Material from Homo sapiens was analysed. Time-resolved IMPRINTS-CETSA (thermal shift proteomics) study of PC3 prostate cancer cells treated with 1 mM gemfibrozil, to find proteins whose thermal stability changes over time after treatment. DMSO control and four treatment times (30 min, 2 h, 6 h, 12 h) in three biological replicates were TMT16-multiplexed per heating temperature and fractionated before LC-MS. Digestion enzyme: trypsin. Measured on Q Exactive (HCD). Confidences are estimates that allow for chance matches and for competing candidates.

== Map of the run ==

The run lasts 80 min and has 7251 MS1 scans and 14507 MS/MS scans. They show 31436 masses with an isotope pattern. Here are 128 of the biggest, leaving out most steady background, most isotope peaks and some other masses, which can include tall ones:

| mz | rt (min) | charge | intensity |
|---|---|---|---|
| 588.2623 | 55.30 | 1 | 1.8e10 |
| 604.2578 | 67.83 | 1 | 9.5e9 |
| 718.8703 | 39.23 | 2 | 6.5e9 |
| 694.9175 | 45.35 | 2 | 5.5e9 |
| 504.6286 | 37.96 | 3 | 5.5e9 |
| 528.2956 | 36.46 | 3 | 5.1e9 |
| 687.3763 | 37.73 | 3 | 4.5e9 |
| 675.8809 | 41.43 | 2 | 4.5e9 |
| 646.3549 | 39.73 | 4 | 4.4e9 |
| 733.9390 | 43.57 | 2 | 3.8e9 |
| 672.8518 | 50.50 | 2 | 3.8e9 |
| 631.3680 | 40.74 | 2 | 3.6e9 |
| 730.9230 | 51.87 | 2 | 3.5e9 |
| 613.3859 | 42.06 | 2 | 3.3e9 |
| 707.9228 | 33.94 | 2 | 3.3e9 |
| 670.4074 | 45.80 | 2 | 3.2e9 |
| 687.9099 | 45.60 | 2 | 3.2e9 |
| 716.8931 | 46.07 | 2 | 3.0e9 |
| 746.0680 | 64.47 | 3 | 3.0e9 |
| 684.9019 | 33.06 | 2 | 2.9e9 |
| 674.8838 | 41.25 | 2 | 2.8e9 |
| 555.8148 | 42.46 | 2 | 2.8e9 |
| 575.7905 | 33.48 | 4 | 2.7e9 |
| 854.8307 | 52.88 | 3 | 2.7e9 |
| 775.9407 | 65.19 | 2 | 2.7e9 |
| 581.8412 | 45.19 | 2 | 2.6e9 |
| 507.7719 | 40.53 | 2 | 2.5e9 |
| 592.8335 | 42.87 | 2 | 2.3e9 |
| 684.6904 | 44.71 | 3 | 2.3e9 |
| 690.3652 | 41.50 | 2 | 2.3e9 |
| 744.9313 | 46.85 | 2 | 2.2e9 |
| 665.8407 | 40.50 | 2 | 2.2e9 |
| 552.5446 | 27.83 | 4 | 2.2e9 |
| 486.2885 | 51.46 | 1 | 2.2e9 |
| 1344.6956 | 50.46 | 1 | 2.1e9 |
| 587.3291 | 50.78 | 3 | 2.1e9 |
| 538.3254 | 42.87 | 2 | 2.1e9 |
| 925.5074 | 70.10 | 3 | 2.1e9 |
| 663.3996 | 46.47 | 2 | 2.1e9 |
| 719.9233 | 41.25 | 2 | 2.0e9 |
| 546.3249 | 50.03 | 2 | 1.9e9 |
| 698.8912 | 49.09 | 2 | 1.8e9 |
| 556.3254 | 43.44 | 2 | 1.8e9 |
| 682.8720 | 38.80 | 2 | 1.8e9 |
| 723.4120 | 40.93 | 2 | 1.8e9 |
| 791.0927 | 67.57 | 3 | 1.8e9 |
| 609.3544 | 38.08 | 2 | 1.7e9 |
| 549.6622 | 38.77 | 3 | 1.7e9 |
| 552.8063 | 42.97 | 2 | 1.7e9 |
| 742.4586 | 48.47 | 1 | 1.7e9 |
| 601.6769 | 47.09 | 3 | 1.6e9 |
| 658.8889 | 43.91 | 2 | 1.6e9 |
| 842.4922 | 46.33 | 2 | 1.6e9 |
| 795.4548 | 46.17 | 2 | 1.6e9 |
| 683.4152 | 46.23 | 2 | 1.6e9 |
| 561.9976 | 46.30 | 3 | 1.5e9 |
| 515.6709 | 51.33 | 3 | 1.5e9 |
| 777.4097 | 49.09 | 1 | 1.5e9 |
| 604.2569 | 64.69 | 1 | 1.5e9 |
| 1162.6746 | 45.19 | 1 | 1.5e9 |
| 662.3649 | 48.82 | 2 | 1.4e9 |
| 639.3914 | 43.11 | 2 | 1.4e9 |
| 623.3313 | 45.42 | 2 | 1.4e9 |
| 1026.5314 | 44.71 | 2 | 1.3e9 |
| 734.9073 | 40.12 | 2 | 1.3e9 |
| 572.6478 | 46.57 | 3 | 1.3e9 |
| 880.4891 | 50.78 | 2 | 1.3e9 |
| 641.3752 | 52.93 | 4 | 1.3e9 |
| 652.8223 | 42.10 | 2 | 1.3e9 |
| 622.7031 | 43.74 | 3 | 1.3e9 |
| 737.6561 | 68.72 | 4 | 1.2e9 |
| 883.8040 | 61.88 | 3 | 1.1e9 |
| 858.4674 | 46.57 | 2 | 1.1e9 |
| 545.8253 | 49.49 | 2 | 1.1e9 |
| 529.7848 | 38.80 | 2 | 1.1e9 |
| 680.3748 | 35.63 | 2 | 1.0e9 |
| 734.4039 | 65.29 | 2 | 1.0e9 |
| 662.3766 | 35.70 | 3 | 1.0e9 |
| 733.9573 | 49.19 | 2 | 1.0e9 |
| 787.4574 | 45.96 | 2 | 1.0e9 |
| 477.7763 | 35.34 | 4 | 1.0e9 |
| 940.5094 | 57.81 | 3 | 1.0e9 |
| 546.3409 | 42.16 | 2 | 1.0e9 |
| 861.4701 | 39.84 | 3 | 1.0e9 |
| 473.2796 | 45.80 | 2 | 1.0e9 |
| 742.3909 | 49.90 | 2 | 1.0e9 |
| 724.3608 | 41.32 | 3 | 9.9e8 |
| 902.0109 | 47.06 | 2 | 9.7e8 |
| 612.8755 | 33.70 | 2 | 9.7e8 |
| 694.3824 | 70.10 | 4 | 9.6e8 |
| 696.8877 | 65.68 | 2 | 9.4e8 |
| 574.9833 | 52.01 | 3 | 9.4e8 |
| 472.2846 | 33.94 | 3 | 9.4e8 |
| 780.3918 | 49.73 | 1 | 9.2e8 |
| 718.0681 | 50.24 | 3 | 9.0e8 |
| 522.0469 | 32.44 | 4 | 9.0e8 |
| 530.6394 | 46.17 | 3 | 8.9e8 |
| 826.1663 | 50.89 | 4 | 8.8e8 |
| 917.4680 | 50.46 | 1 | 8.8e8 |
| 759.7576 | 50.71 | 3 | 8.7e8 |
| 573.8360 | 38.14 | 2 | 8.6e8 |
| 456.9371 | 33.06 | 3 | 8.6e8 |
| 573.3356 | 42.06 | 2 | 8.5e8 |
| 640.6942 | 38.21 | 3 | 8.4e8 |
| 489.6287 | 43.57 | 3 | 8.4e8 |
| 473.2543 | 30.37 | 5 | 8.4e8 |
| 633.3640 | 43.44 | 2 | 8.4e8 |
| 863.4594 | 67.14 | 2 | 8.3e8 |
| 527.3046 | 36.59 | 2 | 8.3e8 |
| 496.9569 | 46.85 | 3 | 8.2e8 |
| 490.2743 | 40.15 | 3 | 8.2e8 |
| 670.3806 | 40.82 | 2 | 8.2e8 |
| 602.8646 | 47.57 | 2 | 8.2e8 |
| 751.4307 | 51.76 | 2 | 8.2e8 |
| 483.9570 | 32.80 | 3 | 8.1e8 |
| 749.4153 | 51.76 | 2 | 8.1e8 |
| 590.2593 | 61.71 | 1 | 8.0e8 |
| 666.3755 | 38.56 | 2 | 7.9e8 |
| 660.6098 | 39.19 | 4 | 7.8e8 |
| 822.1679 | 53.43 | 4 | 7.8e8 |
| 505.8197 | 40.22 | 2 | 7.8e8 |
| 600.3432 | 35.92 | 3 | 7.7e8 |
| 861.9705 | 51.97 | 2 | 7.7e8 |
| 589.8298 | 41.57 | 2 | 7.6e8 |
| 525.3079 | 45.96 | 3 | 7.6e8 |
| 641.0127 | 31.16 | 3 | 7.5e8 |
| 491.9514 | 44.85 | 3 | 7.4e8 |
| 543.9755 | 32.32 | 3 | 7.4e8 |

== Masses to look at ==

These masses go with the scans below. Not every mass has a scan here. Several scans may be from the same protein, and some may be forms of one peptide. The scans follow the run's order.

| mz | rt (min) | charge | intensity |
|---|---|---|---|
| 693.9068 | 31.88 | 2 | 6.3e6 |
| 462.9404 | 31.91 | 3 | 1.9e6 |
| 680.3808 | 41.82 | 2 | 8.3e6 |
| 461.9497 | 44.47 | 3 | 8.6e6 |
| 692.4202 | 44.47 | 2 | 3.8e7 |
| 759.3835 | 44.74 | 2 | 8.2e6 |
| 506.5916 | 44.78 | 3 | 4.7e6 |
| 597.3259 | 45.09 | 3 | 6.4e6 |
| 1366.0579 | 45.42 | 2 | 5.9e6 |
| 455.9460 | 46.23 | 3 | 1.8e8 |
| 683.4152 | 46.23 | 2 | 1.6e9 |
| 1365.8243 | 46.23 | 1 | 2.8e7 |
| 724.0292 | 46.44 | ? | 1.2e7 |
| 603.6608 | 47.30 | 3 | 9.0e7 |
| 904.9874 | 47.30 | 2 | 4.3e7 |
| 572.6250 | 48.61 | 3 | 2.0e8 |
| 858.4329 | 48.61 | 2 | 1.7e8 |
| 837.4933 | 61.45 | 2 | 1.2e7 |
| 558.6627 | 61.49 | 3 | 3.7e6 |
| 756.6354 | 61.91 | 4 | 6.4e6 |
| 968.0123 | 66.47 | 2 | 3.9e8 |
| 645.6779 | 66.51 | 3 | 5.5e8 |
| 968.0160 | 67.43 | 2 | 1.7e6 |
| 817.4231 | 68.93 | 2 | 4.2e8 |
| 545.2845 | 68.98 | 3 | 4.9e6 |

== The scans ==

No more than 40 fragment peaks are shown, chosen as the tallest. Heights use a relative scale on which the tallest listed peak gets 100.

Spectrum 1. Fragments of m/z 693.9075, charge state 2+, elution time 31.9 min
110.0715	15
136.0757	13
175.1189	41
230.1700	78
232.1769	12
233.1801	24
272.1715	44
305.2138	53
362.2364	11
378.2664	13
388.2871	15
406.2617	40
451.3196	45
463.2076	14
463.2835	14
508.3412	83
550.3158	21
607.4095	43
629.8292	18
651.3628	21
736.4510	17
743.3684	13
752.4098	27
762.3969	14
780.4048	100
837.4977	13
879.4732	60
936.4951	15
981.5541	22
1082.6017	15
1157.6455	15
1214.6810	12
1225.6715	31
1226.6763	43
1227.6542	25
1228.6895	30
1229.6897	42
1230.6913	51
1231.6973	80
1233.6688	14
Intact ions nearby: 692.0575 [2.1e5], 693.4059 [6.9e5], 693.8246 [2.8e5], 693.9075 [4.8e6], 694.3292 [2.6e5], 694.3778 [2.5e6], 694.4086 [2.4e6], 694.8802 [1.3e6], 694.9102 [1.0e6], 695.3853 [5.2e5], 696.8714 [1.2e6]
Fragment assignments: 451.3196: y1 +K[TMTpro], 508.3412: y2 +G, 607.4095: y3 +V, 736.4510: y4 +E, 837.4977: y5 +T, 981.5541: y7 +GS, 406.2617: b1 +[TMTpro]-T, 463.2835: b2 +G, 550.3158: b3 +S, 651.3628: b4 +T, 780.4048: b5 +E, 879.4732: b6 +V, 936.4951: b7 +G, 762.3969: b5-H2O, 378.2664: a1, 752.4098: a5, 305.2138: intact tag
Match: [TMTpro]-TGSTEVGK[TMTpro] (confident)
From: Retinaldehyde dehydrogenase 3 (ALDH1A3, P47895) (or a close relative)

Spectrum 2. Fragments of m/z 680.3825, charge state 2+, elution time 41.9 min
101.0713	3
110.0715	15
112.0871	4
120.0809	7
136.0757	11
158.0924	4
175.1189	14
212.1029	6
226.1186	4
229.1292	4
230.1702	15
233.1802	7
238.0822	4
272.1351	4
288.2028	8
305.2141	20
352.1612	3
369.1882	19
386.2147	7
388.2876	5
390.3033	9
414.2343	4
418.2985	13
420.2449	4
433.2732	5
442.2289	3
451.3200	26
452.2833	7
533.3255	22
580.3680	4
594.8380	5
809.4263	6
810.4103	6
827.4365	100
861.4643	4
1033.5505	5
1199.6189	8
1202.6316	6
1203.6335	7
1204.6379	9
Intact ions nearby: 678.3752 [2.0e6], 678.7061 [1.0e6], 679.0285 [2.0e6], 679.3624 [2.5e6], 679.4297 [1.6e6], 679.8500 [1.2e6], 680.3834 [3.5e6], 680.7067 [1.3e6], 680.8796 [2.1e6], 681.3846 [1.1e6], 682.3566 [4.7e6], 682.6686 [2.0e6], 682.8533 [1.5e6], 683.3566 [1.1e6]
Fragment assignments: 175.1189: y1 +R, 386.2147: y3 +PN, 827.4365: y8, 418.2985: b1 +[TMTpro]-I, 533.3255: b2 +D, 861.4643: b6, 158.0924: y1-NH3, 272.1351: y2-NH3, 369.1882: y3-NH3, 809.4263: y8-H2O, 810.4103: y8-NH3, 390.3033: a1, 212.1029: int(PN), 442.2289: int(PSSGL), 112.0871: R-NH3 immonium, 305.2141: intact tag
Match: [TMTpro]-IDPSSGLPNR (confident)
From: Proteasome inhibitor PI31 subunit (PSMF1, Q92530)

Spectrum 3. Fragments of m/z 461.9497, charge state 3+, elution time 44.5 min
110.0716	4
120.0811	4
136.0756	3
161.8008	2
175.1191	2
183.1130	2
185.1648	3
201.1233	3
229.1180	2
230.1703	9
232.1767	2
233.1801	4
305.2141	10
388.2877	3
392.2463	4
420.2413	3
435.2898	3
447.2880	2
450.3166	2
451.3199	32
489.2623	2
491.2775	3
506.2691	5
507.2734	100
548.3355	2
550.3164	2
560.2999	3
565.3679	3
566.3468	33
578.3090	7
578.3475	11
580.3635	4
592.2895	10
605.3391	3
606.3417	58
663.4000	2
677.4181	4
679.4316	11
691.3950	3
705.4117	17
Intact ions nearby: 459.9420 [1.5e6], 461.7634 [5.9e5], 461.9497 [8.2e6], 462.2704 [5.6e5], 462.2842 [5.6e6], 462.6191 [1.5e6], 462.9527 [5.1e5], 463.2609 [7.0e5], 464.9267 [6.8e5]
Fragment assignments: 451.3199: y1 +K[TMTpro], 566.3468: y2 +D, 679.4316: y3 +L, 392.2463: b1 +[TMTpro]-S, 507.2734: b2 +D, 606.3417: b3 +V, 705.4117: b4 +V, 548.3355: y2-H2O, 489.2623: b2-H2O, 578.3475: a3, 677.4181: a4, 201.1233: int(LD-CO), 229.1180: int(LD), 305.2141: intact tag
Match: [TMTpro]-SDVVLDK[TMTpro] (confident)
From: Eukaryotic translation initiation factor 4 gamma 1 (EIF4G1, Q04637) (or a close relative)

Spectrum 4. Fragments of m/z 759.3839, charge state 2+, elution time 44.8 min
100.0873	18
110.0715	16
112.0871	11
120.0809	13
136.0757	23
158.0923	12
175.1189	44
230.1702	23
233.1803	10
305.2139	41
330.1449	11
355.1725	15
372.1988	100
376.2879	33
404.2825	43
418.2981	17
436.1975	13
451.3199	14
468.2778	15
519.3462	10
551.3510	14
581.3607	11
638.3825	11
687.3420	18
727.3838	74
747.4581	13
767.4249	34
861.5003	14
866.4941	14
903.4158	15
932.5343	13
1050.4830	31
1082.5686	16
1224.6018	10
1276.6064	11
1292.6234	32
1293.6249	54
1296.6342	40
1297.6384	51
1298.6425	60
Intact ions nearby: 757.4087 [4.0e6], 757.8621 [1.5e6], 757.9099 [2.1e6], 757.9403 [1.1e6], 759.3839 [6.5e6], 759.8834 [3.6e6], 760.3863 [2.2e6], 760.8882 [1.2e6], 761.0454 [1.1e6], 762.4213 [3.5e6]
Fragment assignments: 175.1189: y1 +R, 436.1975: y3 +NM[Oxidation], 404.2825: b1 +[TMTpro]-V, 551.3510: b2 +F, 638.3825: b3 +S, 767.4249: b4 +E, 866.4941: b5 +V, 1082.5686: b7 +TD, 158.0923: y1-NH3, 372.1988: y3-CH4SO, 687.3420: y6-CH4SO, 903.4158: y8-CH4SO, 1050.4830: y9-CH4SO, 376.2879: a1, 727.3838: precursor-CH4SO²⁺, 112.0871: R-NH3 immonium, 120.0809: F immonium, 305.2139: intact tag
Match: [TMTpro]-VFSEVTDNM[Oxidation]R (confident)
From: Retinaldehyde dehydrogenase 3 (ALDH1A3, P47895)

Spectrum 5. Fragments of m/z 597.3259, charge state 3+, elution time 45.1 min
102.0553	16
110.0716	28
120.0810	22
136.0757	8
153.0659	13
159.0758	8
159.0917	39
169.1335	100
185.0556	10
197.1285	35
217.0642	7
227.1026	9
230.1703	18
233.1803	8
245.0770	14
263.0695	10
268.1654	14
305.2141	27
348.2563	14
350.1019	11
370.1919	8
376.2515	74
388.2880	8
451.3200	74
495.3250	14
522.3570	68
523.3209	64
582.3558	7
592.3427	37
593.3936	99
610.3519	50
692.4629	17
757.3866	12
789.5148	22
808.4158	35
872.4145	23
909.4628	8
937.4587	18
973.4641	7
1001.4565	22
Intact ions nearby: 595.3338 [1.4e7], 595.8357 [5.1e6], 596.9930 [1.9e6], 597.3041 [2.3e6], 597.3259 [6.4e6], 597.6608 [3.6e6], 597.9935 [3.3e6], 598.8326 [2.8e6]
Fragment assignments: 451.3200: y1 +K[TMTpro], 522.3570: y2 +A, 593.3936: y3 +A, 692.4629: y4 +V, 789.5148: y5 +P, 376.2515: b1 +[TMTpro]-A, 523.3209: b2 +F, 610.3519: b3 +S, 757.3866: b4 +M[Oxidation], 872.4145: b5 +D, 1001.4565: b6 +E, 592.3427: b3-H2O, 808.4158: b5-CH4SO, 937.4587: b6-CH4SO, 348.2563: a1, 495.3250: a2, 582.3558: a3, 973.4641: a6, 169.1335: int(PV-CO), 197.1285: int(PV), 227.1026: int(EP), 245.0770: int(DE), 263.0695: int(M[Oxidation]D), 268.1654: int(PVA), 350.1019: int(SM[Oxidation]D), 102.0553: E immonium, 120.0810: F immonium, 305.2141: intact tag
Match: [TMTpro]-AFSM[Oxidation]DEPVAAK[TMTpro] (confident)
From: G-protein coupled receptor family C group 5 member C (GPRC5C, Q9NQ84)

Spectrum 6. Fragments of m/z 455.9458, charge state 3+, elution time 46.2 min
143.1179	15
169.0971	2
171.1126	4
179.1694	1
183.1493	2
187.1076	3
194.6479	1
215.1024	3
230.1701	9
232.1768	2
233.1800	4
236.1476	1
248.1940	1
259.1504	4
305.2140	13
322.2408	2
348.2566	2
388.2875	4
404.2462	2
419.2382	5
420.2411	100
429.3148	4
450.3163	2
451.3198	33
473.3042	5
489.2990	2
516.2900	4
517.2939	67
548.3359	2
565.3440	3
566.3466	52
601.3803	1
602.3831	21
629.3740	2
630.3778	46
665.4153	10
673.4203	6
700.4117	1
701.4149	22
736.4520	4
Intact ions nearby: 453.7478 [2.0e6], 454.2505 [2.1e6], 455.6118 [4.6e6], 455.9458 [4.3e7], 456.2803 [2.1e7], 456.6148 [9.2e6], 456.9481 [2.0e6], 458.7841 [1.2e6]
Fragment assignments: 451.3198: y1 +K[TMTpro], 566.3466: y2 +D, 665.4153: y3 +V, 736.4520: y4 +A, 420.2411: b1 +[TMTpro]-D, 517.2939: b2 +P, 630.3778: b3 +L, 701.4149: b4 +A, 548.3359: y2-H2O, 489.2990: a2, 602.3831: a3, 673.4203: a4, 143.1179: int(AV-CO), 171.1126: int(AV), 187.1076: int(VD-CO), 215.1024: int(VD), 305.2140: intact tag
Match: [TMTpro]-DPLAVDK[TMTpro] (confident)
From: Protein S100-A10 (S100A10, P60903)

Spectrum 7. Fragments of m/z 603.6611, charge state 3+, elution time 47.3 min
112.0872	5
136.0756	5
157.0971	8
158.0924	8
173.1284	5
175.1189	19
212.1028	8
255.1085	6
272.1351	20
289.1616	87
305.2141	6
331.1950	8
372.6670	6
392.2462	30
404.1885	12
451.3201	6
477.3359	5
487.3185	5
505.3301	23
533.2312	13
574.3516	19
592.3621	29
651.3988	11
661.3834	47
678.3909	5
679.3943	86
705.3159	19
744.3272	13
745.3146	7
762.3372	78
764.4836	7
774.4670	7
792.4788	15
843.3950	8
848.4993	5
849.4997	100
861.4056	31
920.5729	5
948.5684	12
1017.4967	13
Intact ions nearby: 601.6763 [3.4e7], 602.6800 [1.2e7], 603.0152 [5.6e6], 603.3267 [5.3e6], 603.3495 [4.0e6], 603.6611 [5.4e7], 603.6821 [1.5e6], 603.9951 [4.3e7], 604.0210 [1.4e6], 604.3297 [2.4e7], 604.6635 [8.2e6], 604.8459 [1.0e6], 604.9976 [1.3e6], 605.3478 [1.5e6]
Fragment assignments: 175.1189: y1 +R, 289.1616: y2 +N, 404.1885: y3 +D, 533.2312: y4 +E, 705.3159: y6 +TA, 762.3372: y7 +G, 861.4056: y8 +V, 1017.4967: y10 +GV, 392.2462: b1 +[TMTpro]-S, 505.3301: b2 +I, 592.3621: b3 +S, 679.3943: b4 +S, 792.4788: b5 +I, 849.4997: b6 +G, 948.5684: b7 +V, 158.0924: y1-NH3, 272.1351: y2-NH3, 744.3272: y7-H2O, 745.3146: y7-NH3, 372.6670: y7-H2O²⁺, 843.3950: y8-H2O, 487.3185: b2-H2O, 574.3516: b3-H2O, 661.3834: b4-H2O, 774.4670: b5-H2O, 477.3359: a2, 651.3988: a4, 764.4836: a5, 920.5729: a7, 157.0971: int(GV), 112.0872: R-NH3 immonium, 305.2141: intact tag
Match: [TMTpro]-SISSIGVVGTAEDNR (confident)
From: D-dopachrome decarboxylase (DDT, P30046) (or a close relative)

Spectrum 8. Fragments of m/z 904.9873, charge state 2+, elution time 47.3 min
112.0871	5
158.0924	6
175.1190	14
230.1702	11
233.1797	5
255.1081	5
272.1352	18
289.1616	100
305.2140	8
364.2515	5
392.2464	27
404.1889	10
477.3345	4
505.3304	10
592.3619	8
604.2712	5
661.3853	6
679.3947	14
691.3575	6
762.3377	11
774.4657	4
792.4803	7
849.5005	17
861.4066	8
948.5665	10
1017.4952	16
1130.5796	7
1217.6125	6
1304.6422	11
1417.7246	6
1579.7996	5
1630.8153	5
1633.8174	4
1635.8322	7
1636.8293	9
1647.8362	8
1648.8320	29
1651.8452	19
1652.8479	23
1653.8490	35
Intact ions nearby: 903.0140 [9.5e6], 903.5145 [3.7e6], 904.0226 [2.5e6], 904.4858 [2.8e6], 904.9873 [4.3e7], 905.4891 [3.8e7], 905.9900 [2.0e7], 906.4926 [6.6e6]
The same neutral mass as scan 7, in a different charge state and at about the same time. The peaks in common include scan 7's b6, b7, y1, y2, y3, y7, y8 and y10.
Fragment assignments: 175.1190: y1 +R, 289.1616: y2 +N, 404.1889: y3 +D, 604.2712: y5 +AE, 762.3377: y7 +GT, 861.4066: y8 +V, 1017.4952: y10 +GV, 1130.5796: y11 +I, 1217.6125: y12 +S, 1304.6422: y13 +S, 1417.7246: y14 +I, 392.2464: b1 +[TMTpro]-S, 505.3304: b2 +I, 592.3619: b3 +S, 679.3947: b4 +S, 792.4803: b5 +I, 849.5005: b6 +G, 948.5665: b7 +V, 158.0924: y1-NH3, 272.1352: y2-NH3, 661.3853: b4-H2O, 774.4657: b5-H2O, 364.2515: a1, 477.3345: a2, 112.0871: R-NH3 immonium, 305.2140: intact tag
Match: [TMTpro]-SISSIGVVGTAEDNR (confident)
From: D-dopachrome decarboxylase (DDT, P30046) (or a close relative)

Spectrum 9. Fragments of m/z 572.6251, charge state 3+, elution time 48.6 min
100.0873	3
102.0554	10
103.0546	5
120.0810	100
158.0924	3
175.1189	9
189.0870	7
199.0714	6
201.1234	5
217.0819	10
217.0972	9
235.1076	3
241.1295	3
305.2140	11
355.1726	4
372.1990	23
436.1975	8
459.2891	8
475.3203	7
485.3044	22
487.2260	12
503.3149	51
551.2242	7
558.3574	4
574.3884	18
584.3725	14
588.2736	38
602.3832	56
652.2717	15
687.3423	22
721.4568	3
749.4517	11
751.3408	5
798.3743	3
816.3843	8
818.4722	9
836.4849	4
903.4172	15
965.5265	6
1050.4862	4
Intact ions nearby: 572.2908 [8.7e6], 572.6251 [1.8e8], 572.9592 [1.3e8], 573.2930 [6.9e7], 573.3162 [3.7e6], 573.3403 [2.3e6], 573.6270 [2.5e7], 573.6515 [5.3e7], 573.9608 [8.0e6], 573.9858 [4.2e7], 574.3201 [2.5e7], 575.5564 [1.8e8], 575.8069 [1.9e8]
Compared with scan 4, the neutral mass is about 198.10 Da heavier. Recurring here: scan 4's y1 and y3. Moved by the same mass: that scan's b1 to 602.3832 (b3 here), b2 to 749.4517 (b4 here), b3 to 836.4849 (b5 here), b4 to 965.5265 (b6 here).
Fragment assignments: 175.1189: y1 +R, 436.1975: y3 +NM[Oxidation], 551.2242: y4 +D, 652.2717: y5 +T, 751.3408: y6 +V, 503.3149: b2 +[TMTpro]-PT, 602.3832: b3 +V, 749.4517: b4 +F, 836.4849: b5 +S, 965.5265: b6 +E, 158.0924: y1-NH3, 372.1990: y3-CH4SO, 487.2260: y4-CH4SO, 588.2736: y5-CH4SO, 687.3423: y6-CH4SO, 816.3843: y7-CH4SO, 903.4172: y8-CH4SO, 1050.4862: y9-CH4SO, 485.3044: b2-H2O, 584.3725: b3-H2O, 818.4722: b5-H2O, 475.3203: a2, 574.3884: a3, 721.4568: a4, 189.0870: int(SE-CO), 199.0714: int(SE-H2O), 201.1234: int(TV), 217.0819: int(SE), 217.0972: int(FS-H2O), 235.1076: int(FS), 102.0554: E immonium, 120.0810: F immonium, 305.2140: intact tag
Match: [TMTpro]-PTVFSEVTDNM[Oxidation]R (confident)
From: Retinaldehyde dehydrogenase 3 (ALDH1A3, P47895)

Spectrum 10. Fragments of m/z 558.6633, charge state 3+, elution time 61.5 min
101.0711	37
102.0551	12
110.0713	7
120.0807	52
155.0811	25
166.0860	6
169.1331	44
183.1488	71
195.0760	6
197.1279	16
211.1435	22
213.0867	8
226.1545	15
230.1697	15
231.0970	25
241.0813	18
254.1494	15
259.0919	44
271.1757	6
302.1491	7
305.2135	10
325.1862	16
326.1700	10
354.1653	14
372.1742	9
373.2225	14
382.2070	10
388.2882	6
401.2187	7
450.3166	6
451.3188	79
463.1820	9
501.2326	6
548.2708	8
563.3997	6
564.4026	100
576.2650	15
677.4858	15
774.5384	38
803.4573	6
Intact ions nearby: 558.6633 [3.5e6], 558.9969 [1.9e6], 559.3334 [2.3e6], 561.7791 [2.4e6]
Fragment assignments: 451.3188: y1 +K[TMTpro], 564.4026: y2 +L, 677.4858: y3 +I, 774.5384: y4 +P, 259.0919: b2 +EE, 372.1742: b3 +I, 576.2650: b5 +FG, 241.0813: b2-H2O, 354.1653: b3-H2O, 501.2326: b4-H2O, 102.0551: a1, 231.0970: a2, 548.2708: a5, 155.0811: int(GP), 169.1331: int(PV-CO), 183.1488: int(PI-CO), 197.1279: int(PV), 211.1435: int(PI), 254.1494: int(GPV), 302.1491: int(FGP), 325.1862: int(PVQ), 382.2070: int(GPVQ), 401.2187: int(FGPV), 101.0711: Q immonium, 120.0807: F immonium, 305.2135: intact tag
Match: EEIFGPVQPILK[TMTpro] (confident)
From: Retinaldehyde dehydrogenase 3 (ALDH1A3, P47895)

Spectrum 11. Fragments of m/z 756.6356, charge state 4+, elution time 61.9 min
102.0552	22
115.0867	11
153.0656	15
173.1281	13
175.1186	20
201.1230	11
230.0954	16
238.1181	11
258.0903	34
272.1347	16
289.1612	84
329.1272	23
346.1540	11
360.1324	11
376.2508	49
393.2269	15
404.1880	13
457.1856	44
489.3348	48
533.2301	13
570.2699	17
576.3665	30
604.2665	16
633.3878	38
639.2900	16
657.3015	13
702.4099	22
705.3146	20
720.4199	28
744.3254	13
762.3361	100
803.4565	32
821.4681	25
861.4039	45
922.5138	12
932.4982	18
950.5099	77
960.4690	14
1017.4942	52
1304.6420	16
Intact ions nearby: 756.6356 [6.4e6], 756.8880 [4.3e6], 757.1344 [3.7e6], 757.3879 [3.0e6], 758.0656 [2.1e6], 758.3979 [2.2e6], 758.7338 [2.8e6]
Compared with scan 7, this peptide measures about 1214.55 Da heavier. Shared peaks include scan 7's y1, y2, y3, y4, y6, y7, y8 and y10.
Fragment assignments: 175.1186: y1 +R, 289.1612: y2 +N, 404.1880: y3 +D, 533.2301: y4 +E, 604.2665: y5 +A, 705.3146: y6 +T, 762.3361: y7 +G, 861.4039: y8 +V, 960.4690: y9 +V, 1017.4942: y10 +G, 1304.6420: y13 +SSI, 376.2508: b1 +[TMTpro]-A, 489.3348: b2 +L, 576.3665: b3 +S, 633.3878: b4 +G, 720.4199: b5 +S, 821.4681: b6 +T, 950.5099: b7 +E, 272.1347: y2-NH3, 744.3254: y7-H2O, 702.4099: b5-H2O, 803.4565: b6-H2O, 932.4982: b7-H2O, 922.5138: a7, 173.1281: int(LS-CO), 201.1230: int(LS), 230.0954: int(PC[Carbamidomethyl]-CO), 258.0903: int(PC[Carbamidomethyl]), 329.1272: int(PC[Carbamidomethyl]A), 360.1324: int(C[Carbamidomethyl]AQ), 457.1856: int(PC[Carbamidomethyl]AQ), 570.2699: int(PC[Carbamidomethyl]AQL), 657.3015: int(PC[Carbamidomethyl]AQLS), 102.0552: E immonium
Match: [TMTpro]-ALSGSTEPC[Carbamidomethyl]AQLSISSIGVVGTAEDNR (confident)
From: D-dopachrome decarboxylase (DDT, P30046) (or a close relative)

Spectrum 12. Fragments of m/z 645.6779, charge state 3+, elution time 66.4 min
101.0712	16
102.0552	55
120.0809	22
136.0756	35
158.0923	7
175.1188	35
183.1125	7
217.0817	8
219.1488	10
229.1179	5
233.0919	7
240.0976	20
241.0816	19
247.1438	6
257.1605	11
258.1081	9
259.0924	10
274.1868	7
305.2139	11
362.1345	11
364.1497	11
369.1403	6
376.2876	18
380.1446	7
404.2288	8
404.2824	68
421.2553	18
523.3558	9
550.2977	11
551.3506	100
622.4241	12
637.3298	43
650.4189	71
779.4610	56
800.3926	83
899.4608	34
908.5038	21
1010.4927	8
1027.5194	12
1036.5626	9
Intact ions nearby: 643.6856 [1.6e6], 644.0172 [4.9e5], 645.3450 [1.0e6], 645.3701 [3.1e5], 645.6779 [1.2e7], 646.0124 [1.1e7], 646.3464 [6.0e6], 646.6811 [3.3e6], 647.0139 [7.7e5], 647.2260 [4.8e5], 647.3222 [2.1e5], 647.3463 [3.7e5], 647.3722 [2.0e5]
Fragment assignments: 175.1188: y1 +R, 274.1868: y2 +V, 421.2553: y3 +F, 550.2977: y4 +E, 637.3298: y5 +S, 800.3926: y6 +Y, 899.4608: y7 +V, 1027.5194: y8 +Q, 404.2824: b1 +[TMTpro]-V, 551.3506: b2 +F, 650.4189: b3 +V, 779.4610: b4 +E, 908.5038: b5 +E, 1036.5626: b6 +Q, 158.0923: y1-NH3, 257.1605: y2-NH3, 404.2288: y3-NH3, 1010.4927: y8-NH3, 376.2876: a1, 523.3558: a2, 622.4241: a3, 217.0817: int(SE), 219.1488: int(FV-CO), 229.1179: int(VE), 240.0976: int(EQ-H2O), 241.0816: int(EE-H2O), 247.1438: int(FV), 258.1081: int(EQ), 259.0924: int(EE), 362.1345: int(YSE-H2O), 364.1497: int(SEF), 380.1446: int(YSE), 101.0712: Q immonium, 102.0552: E immonium, 120.0809: F immonium, 136.0756: Y immonium, 305.2139: intact tag
Match: [TMTpro]-VFVEEQVYSEFVR (confident)
From: Retinaldehyde dehydrogenase 3 (ALDH1A3, P47895)

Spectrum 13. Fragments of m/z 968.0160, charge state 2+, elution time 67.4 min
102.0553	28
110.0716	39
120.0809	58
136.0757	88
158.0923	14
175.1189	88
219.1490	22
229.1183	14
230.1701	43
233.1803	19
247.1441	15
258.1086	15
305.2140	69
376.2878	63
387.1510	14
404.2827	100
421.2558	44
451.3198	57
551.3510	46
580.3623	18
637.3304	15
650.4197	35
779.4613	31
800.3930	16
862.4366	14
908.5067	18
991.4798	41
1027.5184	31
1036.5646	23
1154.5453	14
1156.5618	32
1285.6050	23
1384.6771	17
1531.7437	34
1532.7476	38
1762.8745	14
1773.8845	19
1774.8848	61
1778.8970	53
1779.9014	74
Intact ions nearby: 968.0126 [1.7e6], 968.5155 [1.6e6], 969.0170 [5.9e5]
The same neutral mass as scan 12, at another charge. Recurring here: that scan's b4, b5, b6, y1, y3, y5, y6 and y8.
Fragment assignments: 175.1189: y1 +R, 421.2558: y3 +FV, 637.3304: y5 +SE, 800.3930: y6 +Y, 1027.5184: y8 +QV, 1156.5618: y9 +E, 1285.6050: y10 +E, 1384.6771: y11 +V, 1531.7437: y12 +F, 404.2827: b1 +[TMTpro]-V, 551.3510: b2 +F, 650.4197: b3 +V, 779.4613: b4 +E, 908.5067: b5 +E, 1036.5646: b6 +Q, 158.0923: y1-NH3, 376.2878: a1, 219.1490: int(FV-CO), 229.1183: int(VE), 247.1441: int(FV), 258.1086: int(EQ), 387.1510: int(EEQ), 102.0553: E immonium, 120.0809: F immonium, 136.0757: Y immonium, 305.2140: intact tag, 1532.7476: y12+i
Match: [TMTpro]-VFVEEQVYSEFVR (confident)
From: Retinaldehyde dehydrogenase 3 (ALDH1A3, P47895)

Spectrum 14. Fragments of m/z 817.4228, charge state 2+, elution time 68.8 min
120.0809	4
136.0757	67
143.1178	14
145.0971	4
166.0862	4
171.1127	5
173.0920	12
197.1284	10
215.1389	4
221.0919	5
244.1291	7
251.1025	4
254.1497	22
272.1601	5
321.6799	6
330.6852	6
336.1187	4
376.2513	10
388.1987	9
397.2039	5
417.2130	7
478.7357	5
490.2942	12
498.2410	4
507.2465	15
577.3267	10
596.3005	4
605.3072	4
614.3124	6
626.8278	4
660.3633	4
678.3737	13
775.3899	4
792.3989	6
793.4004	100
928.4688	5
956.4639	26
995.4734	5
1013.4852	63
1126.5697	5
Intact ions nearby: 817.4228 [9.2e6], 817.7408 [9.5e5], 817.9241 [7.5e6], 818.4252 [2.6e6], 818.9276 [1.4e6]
Fragment assignments: 166.0862: y1 +F, 376.2513: b1 +[TMTpro]-A, 490.2942: b2 +N, 577.3267: b3 +S, 678.3737: b4 +T, 793.4004: b5 +D, 956.4639: b6 +Y, 1013.4852: b7 +G, 1126.5697: b8 +L, 660.3633: b4-H2O, 775.3899: b5-H2O, 995.4734: b7-H2O, 928.4688: a6, 143.1178: int(GL-CO), 145.0971: int(TA-CO), 171.1127: int(GL), 173.0920: int(TA), 197.1284: int(LT-H2O), 215.1389: int(LT), 221.0919: int(YG), 244.1291: int(TAA), 254.1497: int(GLT-H2O), 272.1601: int(GLT), 336.1187: int(DYG), 120.0809: F immonium, 136.0757: Y immonium
Match: [TMTpro]-ANSTDYGLTAAVF (confident)
From: Retinaldehyde dehydrogenase 3 (ALDH1A3, P47895)

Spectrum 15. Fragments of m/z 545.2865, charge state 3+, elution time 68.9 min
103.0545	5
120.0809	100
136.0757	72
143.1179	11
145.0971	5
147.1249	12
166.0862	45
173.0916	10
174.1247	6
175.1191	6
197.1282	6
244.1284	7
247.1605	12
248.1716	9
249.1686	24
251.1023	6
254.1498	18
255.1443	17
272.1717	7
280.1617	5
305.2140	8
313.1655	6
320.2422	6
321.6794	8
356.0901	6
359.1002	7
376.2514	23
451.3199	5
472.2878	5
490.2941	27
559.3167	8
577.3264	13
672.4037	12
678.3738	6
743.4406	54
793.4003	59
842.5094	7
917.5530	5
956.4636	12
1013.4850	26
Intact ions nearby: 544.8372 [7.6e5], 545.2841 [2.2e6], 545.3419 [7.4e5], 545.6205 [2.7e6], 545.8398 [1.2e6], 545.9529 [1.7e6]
The same neutral mass as scan 14, at another charge and at about the same time. Recurring here: scan 14's b1, b2, b3, b4, b5, b6, b7 and y1.
Fragment assignments: 166.0862: y1 +F, 376.2514: b1 +[TMTpro]-A, 490.2941: b2 +N, 577.3264: b3 +S, 678.3738: b4 +T, 793.4003: b5 +D, 956.4636: b6 +Y, 1013.4850: b7 +G, 472.2878: b2-H2O, 559.3167: b3-H2O, 145.0971: int(TA-CO), 173.0916: int(TA), 244.1284: int(TAA), 120.0809: F immonium, 136.0757: Y immonium, 305.2140: intact tag
Match: [TMTpro]-ANSTDYGLTAAVF (confident)
From: Retinaldehyde dehydrogenase 3 (ALDH1A3, P47895)

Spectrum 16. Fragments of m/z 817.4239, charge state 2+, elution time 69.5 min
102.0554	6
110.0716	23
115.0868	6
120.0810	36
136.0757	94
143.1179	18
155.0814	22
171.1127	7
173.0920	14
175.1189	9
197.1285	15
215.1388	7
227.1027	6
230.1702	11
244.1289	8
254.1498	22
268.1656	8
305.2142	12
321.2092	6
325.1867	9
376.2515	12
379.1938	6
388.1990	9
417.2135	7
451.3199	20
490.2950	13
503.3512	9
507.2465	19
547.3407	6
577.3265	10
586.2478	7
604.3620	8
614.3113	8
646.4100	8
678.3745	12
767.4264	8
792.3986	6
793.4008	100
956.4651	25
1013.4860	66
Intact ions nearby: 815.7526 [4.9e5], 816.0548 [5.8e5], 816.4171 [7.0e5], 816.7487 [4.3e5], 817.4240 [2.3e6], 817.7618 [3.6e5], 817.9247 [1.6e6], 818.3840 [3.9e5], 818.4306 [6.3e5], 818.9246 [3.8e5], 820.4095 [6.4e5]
Same precursor as scan 14. Recurring here: that scan's b1, b2, b3, b4, b5, b6 and b7.
Fragment assignments: 376.2515: b1 +[TMTpro]-A, 490.2950: b2 +N, 577.3265: b3 +S, 678.3745: b4 +T, 793.4008: b5 +D, 956.4651: b6 +Y, 1013.4860: b7 +G, 143.1179: int(GL-CO), 155.0814: int(TA-H2O), 171.1127: int(GL), 173.0920: int(TA), 197.1285: int(LT-H2O), 215.1388: int(LT), 244.1289: int(TAA), 120.0810: F immonium, 136.0757: Y immonium, 305.2142: intact tag
Match: [TMTpro]-ANSTDYGLTAAVF (confident)
From: Retinaldehyde dehydrogenase 3 (ALDH1A3, P47895)

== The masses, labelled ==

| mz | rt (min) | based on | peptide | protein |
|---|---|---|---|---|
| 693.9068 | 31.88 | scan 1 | [TMTpro]-TGSTEVGK[TMTpro] | ALDH1A3 (or a close relative) |
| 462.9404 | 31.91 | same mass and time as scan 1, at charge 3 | [TMTpro]-TGSTEVGK[TMTpro] | ALDH1A3 (or a close relative) |
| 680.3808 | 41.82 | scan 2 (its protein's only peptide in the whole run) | [TMTpro]-IDPSSGLPNR | PSMF1 (rests on one peptide) |
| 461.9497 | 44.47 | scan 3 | [TMTpro]-SDVVLDK[TMTpro] | EIF4G1 (or a close relative) |
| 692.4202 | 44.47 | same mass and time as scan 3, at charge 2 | [TMTpro]-SDVVLDK[TMTpro] | EIF4G1 (or a close relative) |
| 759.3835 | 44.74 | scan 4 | [TMTpro]-VFSEVTDNM[Oxidation]R | ALDH1A3 |
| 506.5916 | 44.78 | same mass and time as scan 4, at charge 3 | [TMTpro]-VFSEVTDNM[Oxidation]R | ALDH1A3 |
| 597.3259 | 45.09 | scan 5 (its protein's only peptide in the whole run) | [TMTpro]-AFSM[Oxidation]DEPVAAK[TMTpro] | GPRC5C (rests on one peptide) |
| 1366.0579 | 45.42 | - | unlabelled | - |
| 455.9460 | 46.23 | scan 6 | [TMTpro]-DPLAVDK[TMTpro] | S100A10 |
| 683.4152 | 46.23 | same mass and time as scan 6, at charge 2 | [TMTpro]-DPLAVDK[TMTpro] | S100A10 |
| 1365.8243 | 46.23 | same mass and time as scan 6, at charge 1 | [TMTpro]-DPLAVDK[TMTpro] | S100A10 |
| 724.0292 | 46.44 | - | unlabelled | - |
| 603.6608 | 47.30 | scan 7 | [TMTpro]-SISSIGVVGTAEDNR | DDT (or a close relative) |
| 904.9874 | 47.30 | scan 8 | [TMTpro]-SISSIGVVGTAEDNR | DDT (or a close relative) |
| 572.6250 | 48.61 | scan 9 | [TMTpro]-PTVFSEVTDNM[Oxidation]R | ALDH1A3 |
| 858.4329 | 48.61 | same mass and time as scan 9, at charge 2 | [TMTpro]-PTVFSEVTDNM[Oxidation]R | ALDH1A3 |
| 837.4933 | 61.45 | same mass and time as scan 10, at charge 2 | EEIFGPVQPILK[TMTpro] | ALDH1A3 |
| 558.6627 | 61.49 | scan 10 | EEIFGPVQPILK[TMTpro] | ALDH1A3 |
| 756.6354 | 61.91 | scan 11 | [TMTpro]-ALSGSTEPC[Carbamidomethyl]AQLSISSIGVVGTAEDNR | DDT (or a close relative) |
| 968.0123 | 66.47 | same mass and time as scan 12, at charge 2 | [TMTpro]-VFVEEQVYSEFVR | ALDH1A3 |
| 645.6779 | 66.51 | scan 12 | [TMTpro]-VFVEEQVYSEFVR | ALDH1A3 |
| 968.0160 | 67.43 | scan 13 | [TMTpro]-VFVEEQVYSEFVR | ALDH1A3 |
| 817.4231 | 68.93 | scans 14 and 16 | [TMTpro]-ANSTDYGLTAAVF | ALDH1A3 |
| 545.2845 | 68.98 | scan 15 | [TMTpro]-ANSTDYGLTAAVF | ALDH1A3 |

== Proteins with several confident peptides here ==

- Scans 1, 4, 9, 10, 12, 13, 14, 15 and 16: 6 peptides of Retinaldehyde dehydrogenase 3 (ALDH1A3, P47895). These scans cover residues 256-263, 320-332, 395-406, 410-421 and 432-444 of its 512 residues. 1 of the peptides could also come from a close relative.
- Scans 7, 8 and 11: 2 peptides of D-dopachrome decarboxylase (DDT, P30046). These scans cover residues 49-75 of its 118 residues. Each could also come from a close relative.